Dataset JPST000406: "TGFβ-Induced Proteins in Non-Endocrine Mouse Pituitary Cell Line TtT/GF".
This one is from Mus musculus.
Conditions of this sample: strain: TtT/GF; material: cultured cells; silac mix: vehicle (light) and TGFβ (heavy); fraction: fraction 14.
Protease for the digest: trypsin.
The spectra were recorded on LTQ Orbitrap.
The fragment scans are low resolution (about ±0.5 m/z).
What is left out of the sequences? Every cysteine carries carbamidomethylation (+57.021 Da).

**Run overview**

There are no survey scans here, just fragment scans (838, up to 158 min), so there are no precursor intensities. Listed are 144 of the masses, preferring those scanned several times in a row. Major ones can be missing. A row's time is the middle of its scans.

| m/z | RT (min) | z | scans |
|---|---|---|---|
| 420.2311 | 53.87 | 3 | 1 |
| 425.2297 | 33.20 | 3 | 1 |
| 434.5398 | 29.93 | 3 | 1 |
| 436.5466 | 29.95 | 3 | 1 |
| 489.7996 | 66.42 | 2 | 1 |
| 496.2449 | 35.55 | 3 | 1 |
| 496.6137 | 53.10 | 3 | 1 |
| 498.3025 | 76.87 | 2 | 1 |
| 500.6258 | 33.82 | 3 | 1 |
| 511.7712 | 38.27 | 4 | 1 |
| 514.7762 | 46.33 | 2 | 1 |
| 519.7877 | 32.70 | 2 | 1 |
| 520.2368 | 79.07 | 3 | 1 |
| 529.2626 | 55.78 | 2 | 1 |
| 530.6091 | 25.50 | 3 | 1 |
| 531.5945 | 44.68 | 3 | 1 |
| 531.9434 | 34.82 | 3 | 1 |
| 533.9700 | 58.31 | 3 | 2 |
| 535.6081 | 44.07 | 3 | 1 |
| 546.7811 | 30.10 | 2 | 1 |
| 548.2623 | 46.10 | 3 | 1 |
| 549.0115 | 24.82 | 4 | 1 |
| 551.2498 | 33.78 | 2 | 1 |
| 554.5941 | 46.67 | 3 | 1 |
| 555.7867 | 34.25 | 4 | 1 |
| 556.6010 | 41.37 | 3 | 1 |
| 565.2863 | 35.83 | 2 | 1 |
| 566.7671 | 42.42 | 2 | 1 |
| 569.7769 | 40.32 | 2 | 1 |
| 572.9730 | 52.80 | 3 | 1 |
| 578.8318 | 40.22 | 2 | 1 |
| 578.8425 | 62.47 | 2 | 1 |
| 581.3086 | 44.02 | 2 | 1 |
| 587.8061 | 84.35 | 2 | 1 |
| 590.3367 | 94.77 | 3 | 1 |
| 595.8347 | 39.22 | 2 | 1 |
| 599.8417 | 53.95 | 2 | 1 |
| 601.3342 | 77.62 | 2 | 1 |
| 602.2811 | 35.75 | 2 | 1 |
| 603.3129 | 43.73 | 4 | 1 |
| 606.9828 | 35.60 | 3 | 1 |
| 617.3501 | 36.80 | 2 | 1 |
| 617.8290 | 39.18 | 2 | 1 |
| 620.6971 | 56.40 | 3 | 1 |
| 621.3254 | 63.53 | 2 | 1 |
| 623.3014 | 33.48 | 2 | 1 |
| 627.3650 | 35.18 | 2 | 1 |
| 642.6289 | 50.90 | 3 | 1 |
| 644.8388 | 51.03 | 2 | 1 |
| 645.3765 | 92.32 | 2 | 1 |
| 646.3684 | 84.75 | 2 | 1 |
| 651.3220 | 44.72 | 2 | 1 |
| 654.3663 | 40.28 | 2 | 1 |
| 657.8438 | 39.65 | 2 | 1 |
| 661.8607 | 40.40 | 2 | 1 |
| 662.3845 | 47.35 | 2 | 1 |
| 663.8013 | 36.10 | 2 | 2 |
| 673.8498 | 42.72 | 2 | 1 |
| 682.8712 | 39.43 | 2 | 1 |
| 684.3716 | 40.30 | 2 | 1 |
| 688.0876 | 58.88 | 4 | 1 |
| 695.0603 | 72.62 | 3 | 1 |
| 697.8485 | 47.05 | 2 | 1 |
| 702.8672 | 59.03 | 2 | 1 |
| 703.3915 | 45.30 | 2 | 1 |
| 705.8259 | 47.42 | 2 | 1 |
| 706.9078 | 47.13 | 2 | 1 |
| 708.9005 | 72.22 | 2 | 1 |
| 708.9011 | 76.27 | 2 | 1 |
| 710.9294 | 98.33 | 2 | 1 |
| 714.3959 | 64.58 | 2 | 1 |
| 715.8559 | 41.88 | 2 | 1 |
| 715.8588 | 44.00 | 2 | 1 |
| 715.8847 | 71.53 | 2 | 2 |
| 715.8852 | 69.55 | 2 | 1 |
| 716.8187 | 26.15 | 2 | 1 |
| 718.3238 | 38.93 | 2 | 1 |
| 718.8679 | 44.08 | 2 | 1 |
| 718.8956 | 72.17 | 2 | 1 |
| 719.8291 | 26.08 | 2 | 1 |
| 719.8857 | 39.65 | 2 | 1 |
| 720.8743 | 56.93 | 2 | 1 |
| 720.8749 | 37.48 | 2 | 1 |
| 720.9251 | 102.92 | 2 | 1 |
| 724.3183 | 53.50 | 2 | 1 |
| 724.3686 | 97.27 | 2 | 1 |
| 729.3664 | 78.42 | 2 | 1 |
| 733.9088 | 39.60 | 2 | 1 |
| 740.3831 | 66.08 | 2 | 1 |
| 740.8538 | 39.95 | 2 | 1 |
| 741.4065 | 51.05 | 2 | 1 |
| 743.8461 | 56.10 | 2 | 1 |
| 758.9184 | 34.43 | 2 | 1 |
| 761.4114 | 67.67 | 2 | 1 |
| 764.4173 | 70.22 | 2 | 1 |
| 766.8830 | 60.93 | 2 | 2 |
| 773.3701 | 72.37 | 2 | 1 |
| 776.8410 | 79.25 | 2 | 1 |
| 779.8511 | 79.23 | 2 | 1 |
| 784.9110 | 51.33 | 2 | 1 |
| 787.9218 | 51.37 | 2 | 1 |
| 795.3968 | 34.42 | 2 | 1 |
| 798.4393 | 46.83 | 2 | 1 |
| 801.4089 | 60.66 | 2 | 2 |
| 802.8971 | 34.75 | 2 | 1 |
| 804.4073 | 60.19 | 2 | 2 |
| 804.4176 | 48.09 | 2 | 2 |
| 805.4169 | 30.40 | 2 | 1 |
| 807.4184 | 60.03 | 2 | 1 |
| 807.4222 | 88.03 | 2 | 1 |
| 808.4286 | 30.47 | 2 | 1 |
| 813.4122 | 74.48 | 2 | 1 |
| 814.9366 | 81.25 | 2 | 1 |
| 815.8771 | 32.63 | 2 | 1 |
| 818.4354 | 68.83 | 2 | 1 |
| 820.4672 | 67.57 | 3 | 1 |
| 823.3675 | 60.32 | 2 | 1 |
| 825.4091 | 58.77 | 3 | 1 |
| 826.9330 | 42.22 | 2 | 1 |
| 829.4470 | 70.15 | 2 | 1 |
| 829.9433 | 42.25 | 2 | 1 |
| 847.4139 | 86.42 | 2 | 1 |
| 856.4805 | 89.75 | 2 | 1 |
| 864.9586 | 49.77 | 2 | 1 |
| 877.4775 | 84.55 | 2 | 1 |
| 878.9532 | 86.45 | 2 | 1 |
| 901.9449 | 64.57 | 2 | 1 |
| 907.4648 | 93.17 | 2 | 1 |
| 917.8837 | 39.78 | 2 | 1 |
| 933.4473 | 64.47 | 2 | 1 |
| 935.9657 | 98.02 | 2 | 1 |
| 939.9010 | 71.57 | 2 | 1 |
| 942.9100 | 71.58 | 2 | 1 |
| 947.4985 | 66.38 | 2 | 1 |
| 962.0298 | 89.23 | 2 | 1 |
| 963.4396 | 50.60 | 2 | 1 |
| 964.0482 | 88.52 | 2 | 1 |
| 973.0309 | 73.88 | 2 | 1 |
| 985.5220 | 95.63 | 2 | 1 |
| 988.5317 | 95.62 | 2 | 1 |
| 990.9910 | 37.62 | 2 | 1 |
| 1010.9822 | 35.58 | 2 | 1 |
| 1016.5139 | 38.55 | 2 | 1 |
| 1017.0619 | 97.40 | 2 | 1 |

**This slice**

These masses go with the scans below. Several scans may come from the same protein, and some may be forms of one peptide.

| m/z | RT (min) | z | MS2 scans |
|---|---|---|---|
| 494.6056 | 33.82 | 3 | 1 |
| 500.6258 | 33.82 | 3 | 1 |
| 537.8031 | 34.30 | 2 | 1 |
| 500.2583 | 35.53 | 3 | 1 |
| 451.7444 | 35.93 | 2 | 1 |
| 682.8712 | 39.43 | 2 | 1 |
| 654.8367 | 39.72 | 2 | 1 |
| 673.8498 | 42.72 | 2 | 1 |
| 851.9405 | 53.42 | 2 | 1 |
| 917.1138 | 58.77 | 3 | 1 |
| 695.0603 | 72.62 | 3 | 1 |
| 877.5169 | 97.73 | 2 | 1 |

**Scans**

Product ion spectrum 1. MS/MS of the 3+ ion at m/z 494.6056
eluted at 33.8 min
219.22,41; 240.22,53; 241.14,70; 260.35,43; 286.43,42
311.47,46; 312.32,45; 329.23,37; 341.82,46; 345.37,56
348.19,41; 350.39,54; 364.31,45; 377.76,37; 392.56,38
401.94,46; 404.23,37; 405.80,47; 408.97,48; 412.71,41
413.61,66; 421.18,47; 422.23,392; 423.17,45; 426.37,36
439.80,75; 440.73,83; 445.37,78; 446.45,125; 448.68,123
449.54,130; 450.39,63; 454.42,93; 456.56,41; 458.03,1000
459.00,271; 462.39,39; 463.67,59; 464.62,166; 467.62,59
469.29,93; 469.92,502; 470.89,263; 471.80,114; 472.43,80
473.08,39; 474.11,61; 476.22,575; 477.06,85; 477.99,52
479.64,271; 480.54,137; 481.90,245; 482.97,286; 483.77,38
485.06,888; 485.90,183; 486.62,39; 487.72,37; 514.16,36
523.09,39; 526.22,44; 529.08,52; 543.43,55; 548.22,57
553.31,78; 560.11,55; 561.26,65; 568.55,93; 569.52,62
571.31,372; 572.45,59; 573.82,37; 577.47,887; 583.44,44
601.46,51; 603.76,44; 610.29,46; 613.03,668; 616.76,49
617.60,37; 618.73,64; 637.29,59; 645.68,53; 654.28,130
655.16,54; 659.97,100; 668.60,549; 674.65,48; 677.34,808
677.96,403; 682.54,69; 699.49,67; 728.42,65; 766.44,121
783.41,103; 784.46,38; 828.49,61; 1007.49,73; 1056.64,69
Best hit: KEAPPMEKPEVVK (0.99)
From: Small ribosomal subunit protein uS19 (Rps15, P62843)
What each peak is: {"345.37": "y3", "571.31": "y5", "699.49": "y6", "828.49": "y7", "1056.64": "y9", "577.47": "y10++", "613.03": "y11++", "677.34": "y12++", "329.23": "b3", "426.37": "b4", "654.28": "b6", "783.41": "b7", "668.60": "b12++", "572.45": "y5 isotope", "655.16": "b6 isotope", "784.46": "b7 isotope"}

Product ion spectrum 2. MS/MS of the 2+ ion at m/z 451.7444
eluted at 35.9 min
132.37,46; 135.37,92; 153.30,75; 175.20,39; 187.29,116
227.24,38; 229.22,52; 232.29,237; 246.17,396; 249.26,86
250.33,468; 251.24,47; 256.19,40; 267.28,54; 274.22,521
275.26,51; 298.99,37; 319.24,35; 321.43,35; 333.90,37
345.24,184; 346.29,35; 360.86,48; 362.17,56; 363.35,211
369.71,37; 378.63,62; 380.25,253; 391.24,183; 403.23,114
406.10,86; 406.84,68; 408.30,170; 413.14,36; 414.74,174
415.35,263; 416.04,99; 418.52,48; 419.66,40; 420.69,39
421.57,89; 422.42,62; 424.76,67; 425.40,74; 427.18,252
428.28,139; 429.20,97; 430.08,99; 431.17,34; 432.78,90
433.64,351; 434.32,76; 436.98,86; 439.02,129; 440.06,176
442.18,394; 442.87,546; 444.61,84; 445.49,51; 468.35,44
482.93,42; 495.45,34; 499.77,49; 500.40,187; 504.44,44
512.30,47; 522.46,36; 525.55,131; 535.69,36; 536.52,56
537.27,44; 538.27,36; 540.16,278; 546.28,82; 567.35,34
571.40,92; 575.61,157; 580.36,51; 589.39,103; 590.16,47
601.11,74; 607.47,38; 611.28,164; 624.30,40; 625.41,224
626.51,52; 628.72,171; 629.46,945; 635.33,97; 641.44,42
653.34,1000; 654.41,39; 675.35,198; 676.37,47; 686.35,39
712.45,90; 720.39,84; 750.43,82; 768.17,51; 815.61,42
Best hit: SWEHIPK[+6.0201] (0.99)
From: Transmembrane protein 214 (Tmem214, Q8BM55)
What each peak is: {"153.30": "y1", "250.33": "y2", "363.35": "y3", "500.40": "y4", "629.46": "y5", "815.61": "y6", "408.30": "y6++", "274.22": "b2", "403.23": "b3", "653.34": "b5", "750.43": "b6", "232.29": "y2-H2O", "345.24": "y3-H2O", "256.19": "b2-H2O", "635.33": "b5-H2O", "246.17": "a2", "512.30": "a4", "625.41": "a5", "442.87": "parent-H2O++", "654.41": "b5 isotope"}

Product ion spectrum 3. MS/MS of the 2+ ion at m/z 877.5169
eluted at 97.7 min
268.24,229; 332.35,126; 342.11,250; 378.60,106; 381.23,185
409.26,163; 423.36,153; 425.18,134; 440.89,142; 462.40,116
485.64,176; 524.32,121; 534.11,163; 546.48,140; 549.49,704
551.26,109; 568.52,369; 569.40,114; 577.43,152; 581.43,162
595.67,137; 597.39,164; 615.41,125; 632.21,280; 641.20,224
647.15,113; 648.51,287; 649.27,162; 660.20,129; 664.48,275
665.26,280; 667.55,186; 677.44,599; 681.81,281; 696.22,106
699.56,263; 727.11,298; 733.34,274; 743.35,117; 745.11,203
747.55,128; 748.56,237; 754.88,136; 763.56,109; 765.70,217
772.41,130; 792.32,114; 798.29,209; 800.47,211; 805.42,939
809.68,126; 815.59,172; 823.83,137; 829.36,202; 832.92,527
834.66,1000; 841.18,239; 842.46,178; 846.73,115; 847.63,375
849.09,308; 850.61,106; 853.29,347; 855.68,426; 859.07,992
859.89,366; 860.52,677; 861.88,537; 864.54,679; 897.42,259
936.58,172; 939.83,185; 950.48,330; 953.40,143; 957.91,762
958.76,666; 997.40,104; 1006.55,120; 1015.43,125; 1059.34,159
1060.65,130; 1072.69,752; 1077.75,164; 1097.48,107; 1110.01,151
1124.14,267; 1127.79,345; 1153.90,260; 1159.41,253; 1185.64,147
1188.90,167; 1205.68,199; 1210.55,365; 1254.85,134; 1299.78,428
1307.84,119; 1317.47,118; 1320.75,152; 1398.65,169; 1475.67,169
Best hit: ELLVNLNPIAQPLASR[+6.0201] (0.99)
From: H/ACA ribonucleoprotein complex subunit 2 (Nhp2, Q9CRB2)
What each peak is: {"268.24": "y2", "549.49": "y5", "677.44": "y6", "748.56": "y7", "861.88": "y8", "1072.69": "y10", "1185.64": "y11", "1299.78": "y12", "1006.55": "b9", "1077.75": "b10", "1205.68": "b11", "551.26": "b5-H2O", "664.48": "b6-H2O", "1060.65": "b10-NH3"}

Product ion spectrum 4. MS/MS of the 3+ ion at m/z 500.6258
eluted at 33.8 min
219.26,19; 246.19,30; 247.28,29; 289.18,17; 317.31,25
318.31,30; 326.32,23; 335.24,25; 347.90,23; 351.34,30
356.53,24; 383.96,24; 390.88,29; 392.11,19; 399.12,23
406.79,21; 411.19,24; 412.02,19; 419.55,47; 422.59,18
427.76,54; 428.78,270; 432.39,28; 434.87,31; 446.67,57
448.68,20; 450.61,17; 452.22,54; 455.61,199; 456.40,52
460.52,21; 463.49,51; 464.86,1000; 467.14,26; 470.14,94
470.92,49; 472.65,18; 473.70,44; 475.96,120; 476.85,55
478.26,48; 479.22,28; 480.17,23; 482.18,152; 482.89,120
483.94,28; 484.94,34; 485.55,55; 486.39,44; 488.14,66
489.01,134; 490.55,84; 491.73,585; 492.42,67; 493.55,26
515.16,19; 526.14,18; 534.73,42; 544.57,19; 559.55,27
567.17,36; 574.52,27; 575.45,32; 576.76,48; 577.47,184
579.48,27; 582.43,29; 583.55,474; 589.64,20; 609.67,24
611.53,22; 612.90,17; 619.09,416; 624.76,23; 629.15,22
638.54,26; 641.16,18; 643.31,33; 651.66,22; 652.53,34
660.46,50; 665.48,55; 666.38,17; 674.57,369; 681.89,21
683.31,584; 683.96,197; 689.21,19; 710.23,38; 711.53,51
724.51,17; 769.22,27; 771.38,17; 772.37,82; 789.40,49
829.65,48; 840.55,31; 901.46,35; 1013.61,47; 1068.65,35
Best hit: K[+6.0201]EAPPMEK[+6.0201]PEVVK[+6.0201] (0.99)
From: Small ribosomal subunit protein uS19 (Rps15, P62843)
What each peak is: {"351.34": "y3", "577.47": "y5", "711.53": "y6", "840.55": "y7", "1068.65": "y9", "583.55": "y10++", "619.09": "y11++", "683.31": "y12++", "335.24": "b3", "432.39": "b4", "660.46": "b6", "789.40": "b7", "674.57": "b12++", "772.37": "b7-NH3"}

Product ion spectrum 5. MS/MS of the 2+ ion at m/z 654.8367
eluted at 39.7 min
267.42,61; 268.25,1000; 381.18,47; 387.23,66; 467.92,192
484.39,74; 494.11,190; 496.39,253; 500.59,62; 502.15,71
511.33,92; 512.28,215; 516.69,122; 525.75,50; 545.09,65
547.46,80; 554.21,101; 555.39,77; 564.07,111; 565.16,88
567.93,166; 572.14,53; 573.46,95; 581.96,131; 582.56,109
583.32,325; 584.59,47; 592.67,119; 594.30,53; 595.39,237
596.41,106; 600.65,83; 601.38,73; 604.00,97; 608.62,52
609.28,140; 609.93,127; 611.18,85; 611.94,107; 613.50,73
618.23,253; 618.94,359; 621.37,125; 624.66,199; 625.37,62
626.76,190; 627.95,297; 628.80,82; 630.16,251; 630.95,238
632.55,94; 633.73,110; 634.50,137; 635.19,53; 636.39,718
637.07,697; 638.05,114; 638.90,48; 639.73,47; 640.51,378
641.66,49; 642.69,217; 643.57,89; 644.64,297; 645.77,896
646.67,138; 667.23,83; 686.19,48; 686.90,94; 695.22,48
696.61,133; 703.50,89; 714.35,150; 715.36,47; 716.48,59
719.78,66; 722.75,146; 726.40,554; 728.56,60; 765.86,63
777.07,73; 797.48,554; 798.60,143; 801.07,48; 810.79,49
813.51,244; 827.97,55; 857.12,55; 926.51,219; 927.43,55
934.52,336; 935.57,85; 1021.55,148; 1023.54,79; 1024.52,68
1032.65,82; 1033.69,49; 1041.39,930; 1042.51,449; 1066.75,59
Best hit: SSLSHAMVIDSR[+6.0201] (0.99)
From: Sorting and assembly machinery component 50 homolog (Samm50, Q8BGH2)
What each peak is: {"268.25": "y2", "496.39": "y4", "595.39": "y5", "726.40": "y6", "797.48": "y7", "934.52": "y8", "467.92": "y8++", "1021.55": "y9", "511.33": "y9++", "567.93": "y10++", "512.28": "b5", "583.32": "b6", "714.35": "b7", "813.51": "b8", "926.51": "b9", "1023.54": "b10-H2O", "645.77": "parent-H2O++", "596.41": "y5 isotope", "715.36": "b7 isotope", "798.60": "y7 isotope", "927.43": "b9 isotope", "935.57": "y8 isotope"}

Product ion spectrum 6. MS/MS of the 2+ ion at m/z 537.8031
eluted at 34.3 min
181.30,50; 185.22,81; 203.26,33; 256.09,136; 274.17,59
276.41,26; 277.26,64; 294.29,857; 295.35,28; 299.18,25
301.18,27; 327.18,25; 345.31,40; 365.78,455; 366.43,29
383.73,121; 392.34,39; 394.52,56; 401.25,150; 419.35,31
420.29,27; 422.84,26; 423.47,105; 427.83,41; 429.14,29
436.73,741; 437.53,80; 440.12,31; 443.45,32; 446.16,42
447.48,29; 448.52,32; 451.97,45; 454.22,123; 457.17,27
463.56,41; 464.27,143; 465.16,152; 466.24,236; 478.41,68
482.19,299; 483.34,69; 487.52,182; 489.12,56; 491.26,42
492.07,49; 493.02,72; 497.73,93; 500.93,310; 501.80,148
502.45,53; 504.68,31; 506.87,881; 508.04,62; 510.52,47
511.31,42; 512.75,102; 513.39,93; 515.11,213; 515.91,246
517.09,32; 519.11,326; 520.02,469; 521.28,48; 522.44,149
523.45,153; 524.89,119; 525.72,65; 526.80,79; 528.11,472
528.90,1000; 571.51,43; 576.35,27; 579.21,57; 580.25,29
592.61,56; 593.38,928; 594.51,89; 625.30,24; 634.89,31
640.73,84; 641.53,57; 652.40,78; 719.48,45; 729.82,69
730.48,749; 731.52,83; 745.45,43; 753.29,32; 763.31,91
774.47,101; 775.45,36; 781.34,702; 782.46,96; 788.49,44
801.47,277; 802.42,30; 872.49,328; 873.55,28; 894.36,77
Best hit: TTAAHGLELR[+6.0201] (0.99)
From: Asparagine synthetase [glutamine-hydrolyzing] (Asns, Q61024)
What each peak is: {"294.29": "y2", "593.38": "y5", "730.48": "y6", "365.78": "y6++", "801.47": "y7", "401.25": "y7++", "872.49": "y8", "436.73": "y8++", "487.52": "y9++", "274.17": "b3", "482.19": "b5", "652.40": "b7", "781.34": "b8", "576.35": "y5-NH3", "256.09": "b3-H2O", "327.18": "b4-H2O", "464.27": "b5-H2O", "521.28": "b6-H2O", "763.31": "b8-H2O", "454.22": "a5", "528.90": "parent-H2O++", "483.34": "b5 isotope", "594.51": "y5 isotope", "731.52": "y6 isotope", "782.46": "b8 isotope", "802.42": "y7 isotope", "873.55": "y8 isotope"}

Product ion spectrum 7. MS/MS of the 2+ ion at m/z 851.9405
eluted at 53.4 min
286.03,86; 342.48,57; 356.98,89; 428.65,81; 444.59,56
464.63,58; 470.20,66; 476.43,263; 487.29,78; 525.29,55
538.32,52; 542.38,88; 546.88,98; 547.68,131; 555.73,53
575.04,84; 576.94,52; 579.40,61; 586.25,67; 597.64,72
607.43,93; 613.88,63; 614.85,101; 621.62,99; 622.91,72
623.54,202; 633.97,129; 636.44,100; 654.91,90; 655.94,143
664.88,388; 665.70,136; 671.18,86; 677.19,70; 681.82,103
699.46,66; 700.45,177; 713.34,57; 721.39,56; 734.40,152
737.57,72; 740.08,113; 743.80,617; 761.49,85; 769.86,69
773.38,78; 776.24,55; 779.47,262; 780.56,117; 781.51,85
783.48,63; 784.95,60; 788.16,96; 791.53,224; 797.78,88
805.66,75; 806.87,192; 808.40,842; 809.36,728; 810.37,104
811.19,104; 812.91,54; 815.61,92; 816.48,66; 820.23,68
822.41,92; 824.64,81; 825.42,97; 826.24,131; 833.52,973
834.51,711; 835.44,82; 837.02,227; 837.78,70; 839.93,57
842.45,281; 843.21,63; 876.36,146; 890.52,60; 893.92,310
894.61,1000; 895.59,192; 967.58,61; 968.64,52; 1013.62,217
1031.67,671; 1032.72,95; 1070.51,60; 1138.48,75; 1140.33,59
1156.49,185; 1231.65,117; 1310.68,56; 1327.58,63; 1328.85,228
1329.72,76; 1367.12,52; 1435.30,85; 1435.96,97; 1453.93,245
Best hit: SESAPSLHPYSPLSPK[+6.0201] (0.99)
From: RelA-associated inhibitor (Ppp1r13l, Q5I1X5)
What each peak is: {"547.68": "y5", "797.78": "y7", "894.61": "y8", "1031.67": "y9", "1231.65": "y11", "1328.85": "y12", "664.88": "y12++", "700.45": "y13++", "743.80": "y14++", "808.40": "y15++", "1156.49": "b11", "1453.93": "b14", "779.47": "y7-H2O", "1013.62": "y9-H2O", "1310.68": "y12-H2O", "791.53": "b8-H2O", "1138.48": "b11-H2O", "780.56": "y7-H2O isotope", "895.59": "y8 isotope", "1032.72": "y9 isotope", "1329.72": "y12 isotope"}

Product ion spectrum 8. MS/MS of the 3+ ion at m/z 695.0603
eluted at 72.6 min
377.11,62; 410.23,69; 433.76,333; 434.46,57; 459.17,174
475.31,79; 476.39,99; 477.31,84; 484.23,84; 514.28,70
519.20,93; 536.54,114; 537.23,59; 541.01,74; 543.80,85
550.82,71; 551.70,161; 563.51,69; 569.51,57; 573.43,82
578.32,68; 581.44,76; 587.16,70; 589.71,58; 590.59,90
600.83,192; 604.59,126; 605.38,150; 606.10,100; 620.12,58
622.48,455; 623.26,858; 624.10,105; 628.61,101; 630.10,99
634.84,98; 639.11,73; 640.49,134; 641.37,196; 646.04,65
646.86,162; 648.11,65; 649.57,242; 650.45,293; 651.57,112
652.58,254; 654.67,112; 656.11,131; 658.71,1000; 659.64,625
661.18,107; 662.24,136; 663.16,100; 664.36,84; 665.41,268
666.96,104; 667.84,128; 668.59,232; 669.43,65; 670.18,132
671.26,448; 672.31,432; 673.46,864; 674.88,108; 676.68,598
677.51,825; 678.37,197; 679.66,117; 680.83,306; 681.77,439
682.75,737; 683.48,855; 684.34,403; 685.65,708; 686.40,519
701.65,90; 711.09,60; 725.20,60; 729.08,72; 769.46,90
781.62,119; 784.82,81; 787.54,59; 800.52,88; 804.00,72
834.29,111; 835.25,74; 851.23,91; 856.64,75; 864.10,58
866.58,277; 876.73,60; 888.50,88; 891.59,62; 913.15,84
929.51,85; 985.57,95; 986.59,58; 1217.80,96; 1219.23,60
Best hit: EELSSLK[+6.0201]PILTPSTGAGVGSK[+6.0201] (0.99)
From: Collagen alpha-3(VI) chain (Col6a3, E9PWQ3)
What each peak is: {"581.44": "y7", "682.75": "y8", "866.58": "y10", "433.76": "y10++", "541.01": "y12++", "646.04": "y14++", "1217.80": "b11", "701.65": "b13++", "563.51": "y7-H2O"}

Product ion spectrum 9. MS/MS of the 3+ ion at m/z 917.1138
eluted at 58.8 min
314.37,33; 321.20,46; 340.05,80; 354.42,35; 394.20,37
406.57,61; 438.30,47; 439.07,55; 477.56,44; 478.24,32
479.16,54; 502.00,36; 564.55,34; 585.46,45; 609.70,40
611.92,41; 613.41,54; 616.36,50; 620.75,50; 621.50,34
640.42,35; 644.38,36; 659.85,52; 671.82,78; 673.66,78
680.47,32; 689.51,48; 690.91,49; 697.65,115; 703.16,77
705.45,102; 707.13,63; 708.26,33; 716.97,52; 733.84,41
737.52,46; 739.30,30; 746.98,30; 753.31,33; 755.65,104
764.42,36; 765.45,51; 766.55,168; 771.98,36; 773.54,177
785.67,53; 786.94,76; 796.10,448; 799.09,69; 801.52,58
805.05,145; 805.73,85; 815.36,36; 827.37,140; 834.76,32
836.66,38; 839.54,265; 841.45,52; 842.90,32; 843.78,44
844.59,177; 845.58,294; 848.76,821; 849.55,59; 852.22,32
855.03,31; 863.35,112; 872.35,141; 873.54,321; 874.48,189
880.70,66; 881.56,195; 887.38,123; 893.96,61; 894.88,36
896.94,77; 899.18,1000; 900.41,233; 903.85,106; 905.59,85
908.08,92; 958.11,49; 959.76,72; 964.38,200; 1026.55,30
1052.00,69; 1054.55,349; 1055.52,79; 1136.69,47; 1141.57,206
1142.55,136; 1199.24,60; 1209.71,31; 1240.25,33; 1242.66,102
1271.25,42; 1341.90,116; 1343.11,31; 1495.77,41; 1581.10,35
Best hit: TNHIGHTGYLNTVTVSPDGSLCASGGK[+6.0201] (0.99)
From: Small ribosomal subunit protein RACK1 (Rack1, P68040)
What each peak is: {"585.46": "y6", "1054.55": "y11", "1141.57": "y12", "1341.90": "y14", "845.58": "y25+++", "755.65": "b14++", "805.05": "b15++", "848.76": "b16++", "1026.55": "b20++", "680.47": "y7-H2O", "964.38": "b9-NH3", "796.10": "b15-H2O++", "839.54": "b16-H2O++ or y25-H2O+++", "1055.52": "y11 isotope"}

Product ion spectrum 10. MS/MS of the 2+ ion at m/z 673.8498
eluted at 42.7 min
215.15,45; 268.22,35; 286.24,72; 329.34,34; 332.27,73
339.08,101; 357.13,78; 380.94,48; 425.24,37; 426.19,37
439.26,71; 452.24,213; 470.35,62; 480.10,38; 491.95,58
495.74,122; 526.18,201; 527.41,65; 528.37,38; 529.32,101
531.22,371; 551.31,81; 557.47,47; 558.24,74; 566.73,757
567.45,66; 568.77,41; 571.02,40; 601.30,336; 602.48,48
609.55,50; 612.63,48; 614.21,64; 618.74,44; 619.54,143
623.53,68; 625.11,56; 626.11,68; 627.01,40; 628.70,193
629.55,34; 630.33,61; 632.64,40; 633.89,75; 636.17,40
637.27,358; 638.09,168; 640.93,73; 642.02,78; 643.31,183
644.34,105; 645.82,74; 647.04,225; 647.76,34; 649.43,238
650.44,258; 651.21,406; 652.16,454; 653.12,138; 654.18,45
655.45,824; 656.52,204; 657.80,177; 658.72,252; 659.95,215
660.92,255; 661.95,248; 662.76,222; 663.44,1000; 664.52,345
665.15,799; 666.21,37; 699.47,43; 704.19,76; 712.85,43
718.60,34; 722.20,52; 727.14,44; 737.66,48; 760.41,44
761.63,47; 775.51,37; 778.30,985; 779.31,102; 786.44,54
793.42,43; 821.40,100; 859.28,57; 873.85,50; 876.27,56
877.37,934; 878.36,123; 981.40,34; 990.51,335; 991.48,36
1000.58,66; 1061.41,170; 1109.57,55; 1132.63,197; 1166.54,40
Best hit: TLAALVDHCQGR[+6.0201] (0.99)
From: Gamma-tubulin complex component 3 (Tubgcp3, P58854)
What each peak is: {"526.18": "y4", "663.44": "y5", "778.30": "y6", "877.37": "y7", "990.51": "y8", "495.74": "y8++", "1061.41": "y9", "531.22": "y9++", "1132.63": "y10", "566.73": "y10++", "215.15": "b2", "286.24": "b3", "357.13": "b4", "470.35": "b5", "821.40": "b8", "981.40": "b9", "1109.57": "b10", "1166.54": "b11", "760.41": "y6-H2O", "268.22": "b3-H2O", "339.08": "b4-H2O", "452.24": "b5-H2O", "551.31": "b6-H2O", "793.42": "a8", "665.15": "parent-H2O++", "664.52": "y5 isotope", "779.31": "y6 isotope", "878.36": "y7 isotope", "991.48": "y8 isotope"}

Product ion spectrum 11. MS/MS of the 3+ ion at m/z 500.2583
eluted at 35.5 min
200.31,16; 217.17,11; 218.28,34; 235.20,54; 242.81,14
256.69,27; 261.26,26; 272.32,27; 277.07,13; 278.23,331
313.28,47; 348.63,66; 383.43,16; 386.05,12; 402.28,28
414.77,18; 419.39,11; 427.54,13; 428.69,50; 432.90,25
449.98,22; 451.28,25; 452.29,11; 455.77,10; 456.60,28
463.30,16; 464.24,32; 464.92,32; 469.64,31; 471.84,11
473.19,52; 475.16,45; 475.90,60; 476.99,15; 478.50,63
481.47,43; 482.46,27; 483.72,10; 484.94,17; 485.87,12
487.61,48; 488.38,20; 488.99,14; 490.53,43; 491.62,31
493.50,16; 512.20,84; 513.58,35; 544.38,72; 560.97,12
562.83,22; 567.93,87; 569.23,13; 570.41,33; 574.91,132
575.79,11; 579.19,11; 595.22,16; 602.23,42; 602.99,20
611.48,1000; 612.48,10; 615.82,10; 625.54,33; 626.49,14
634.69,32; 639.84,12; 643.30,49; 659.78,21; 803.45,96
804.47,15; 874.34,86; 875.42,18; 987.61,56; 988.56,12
Best hit: R[+6.0201]DPHLACVAYER[+6.0201] (0.99)
From: Clathrin heavy chain 1 (Cltc, Q68FD5)
What each peak is: {"473.19": "y3", "544.38": "y4", "643.30": "y5", "803.45": "y6", "874.34": "y7", "987.61": "y8", "562.83": "y9++", "611.48": "y10++", "278.23": "b2", "512.20": "b4", "256.69": "b4++", "478.50": "b8++", "804.47": "y6 isotope", "875.42": "y7 isotope", "988.56": "y8 isotope"}

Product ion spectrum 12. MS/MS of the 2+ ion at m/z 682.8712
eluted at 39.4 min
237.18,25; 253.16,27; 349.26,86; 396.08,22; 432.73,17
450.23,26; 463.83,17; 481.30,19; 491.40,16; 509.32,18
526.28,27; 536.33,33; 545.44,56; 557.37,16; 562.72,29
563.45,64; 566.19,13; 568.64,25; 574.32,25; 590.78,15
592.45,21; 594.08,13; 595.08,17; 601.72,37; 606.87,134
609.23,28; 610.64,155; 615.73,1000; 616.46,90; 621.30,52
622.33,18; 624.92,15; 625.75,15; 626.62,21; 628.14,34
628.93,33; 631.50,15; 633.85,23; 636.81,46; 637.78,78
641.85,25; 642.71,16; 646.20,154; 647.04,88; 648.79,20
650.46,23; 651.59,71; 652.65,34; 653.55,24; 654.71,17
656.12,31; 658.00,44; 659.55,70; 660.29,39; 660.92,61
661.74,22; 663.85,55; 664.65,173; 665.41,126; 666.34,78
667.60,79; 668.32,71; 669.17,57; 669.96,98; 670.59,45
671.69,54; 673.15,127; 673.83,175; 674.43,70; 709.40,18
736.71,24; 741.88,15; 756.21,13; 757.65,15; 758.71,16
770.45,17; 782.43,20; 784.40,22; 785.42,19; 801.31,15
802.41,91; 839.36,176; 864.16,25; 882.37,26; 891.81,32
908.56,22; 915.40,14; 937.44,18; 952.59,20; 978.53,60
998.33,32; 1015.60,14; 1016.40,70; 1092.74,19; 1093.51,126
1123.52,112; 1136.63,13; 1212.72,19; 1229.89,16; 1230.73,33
Best hit: K[+6.0201]HDNWDLTPVK[+6.0201] (0.99)
From: Serum paraoxonase/lactonase 3 (Pon3, Q62087)
What each peak is: {"349.26": "y3", "450.23": "y4", "563.45": "y5", "978.53": "y8", "1093.51": "y9", "1230.73": "y10", "615.73": "y10++", "802.41": "b6", "1016.40": "b8", "545.44": "y5-H2O", "784.40": "b6-H2O", "606.87": "b10++ or y10-H2O++", "673.83": "parent-H2O++"}

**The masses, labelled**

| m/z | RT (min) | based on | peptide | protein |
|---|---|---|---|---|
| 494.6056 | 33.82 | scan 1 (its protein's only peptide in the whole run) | KEAPPMEKPEVVK | Rps15 (rests on one peptide) |
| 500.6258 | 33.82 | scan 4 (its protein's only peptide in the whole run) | K[+6.0201]EAPPMEK[+6.0201]PEVVK[+6.0201] | Rps15 (rests on one peptide) |
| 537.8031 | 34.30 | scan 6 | TTAAHGLELR[+6.0201] | Asns |
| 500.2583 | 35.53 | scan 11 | R[+6.0201]DPHLACVAYER[+6.0201] | Cltc |
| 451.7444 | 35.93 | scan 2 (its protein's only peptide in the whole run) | SWEHIPK[+6.0201] | Tmem214 (rests on one peptide) |
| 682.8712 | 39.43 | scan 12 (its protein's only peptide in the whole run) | K[+6.0201]HDNWDLTPVK[+6.0201] | Pon3 (rests on one peptide) |
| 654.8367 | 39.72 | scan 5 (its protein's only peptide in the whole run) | SSLSHAMVIDSR[+6.0201] | Samm50 (rests on one peptide) |
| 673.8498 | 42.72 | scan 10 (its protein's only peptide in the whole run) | TLAALVDHCQGR[+6.0201] | Tubgcp3 (rests on one peptide) |
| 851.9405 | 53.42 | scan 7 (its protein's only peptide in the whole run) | SESAPSLHPYSPLSPK[+6.0201] | Ppp1r13l (rests on one peptide) |
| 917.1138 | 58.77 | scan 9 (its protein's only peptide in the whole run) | TNHIGHTGYLNTVTVSPDGSLCASGGK[+6.0201] | Rack1 (rests on one peptide) |
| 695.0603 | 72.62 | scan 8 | EELSSLK[+6.0201]PILTPSTGAGVGSK[+6.0201] | Col6a3 |
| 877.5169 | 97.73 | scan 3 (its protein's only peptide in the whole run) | ELLVNLNPIAQPLASR[+6.0201] | Nhp2 (rests on one peptide) |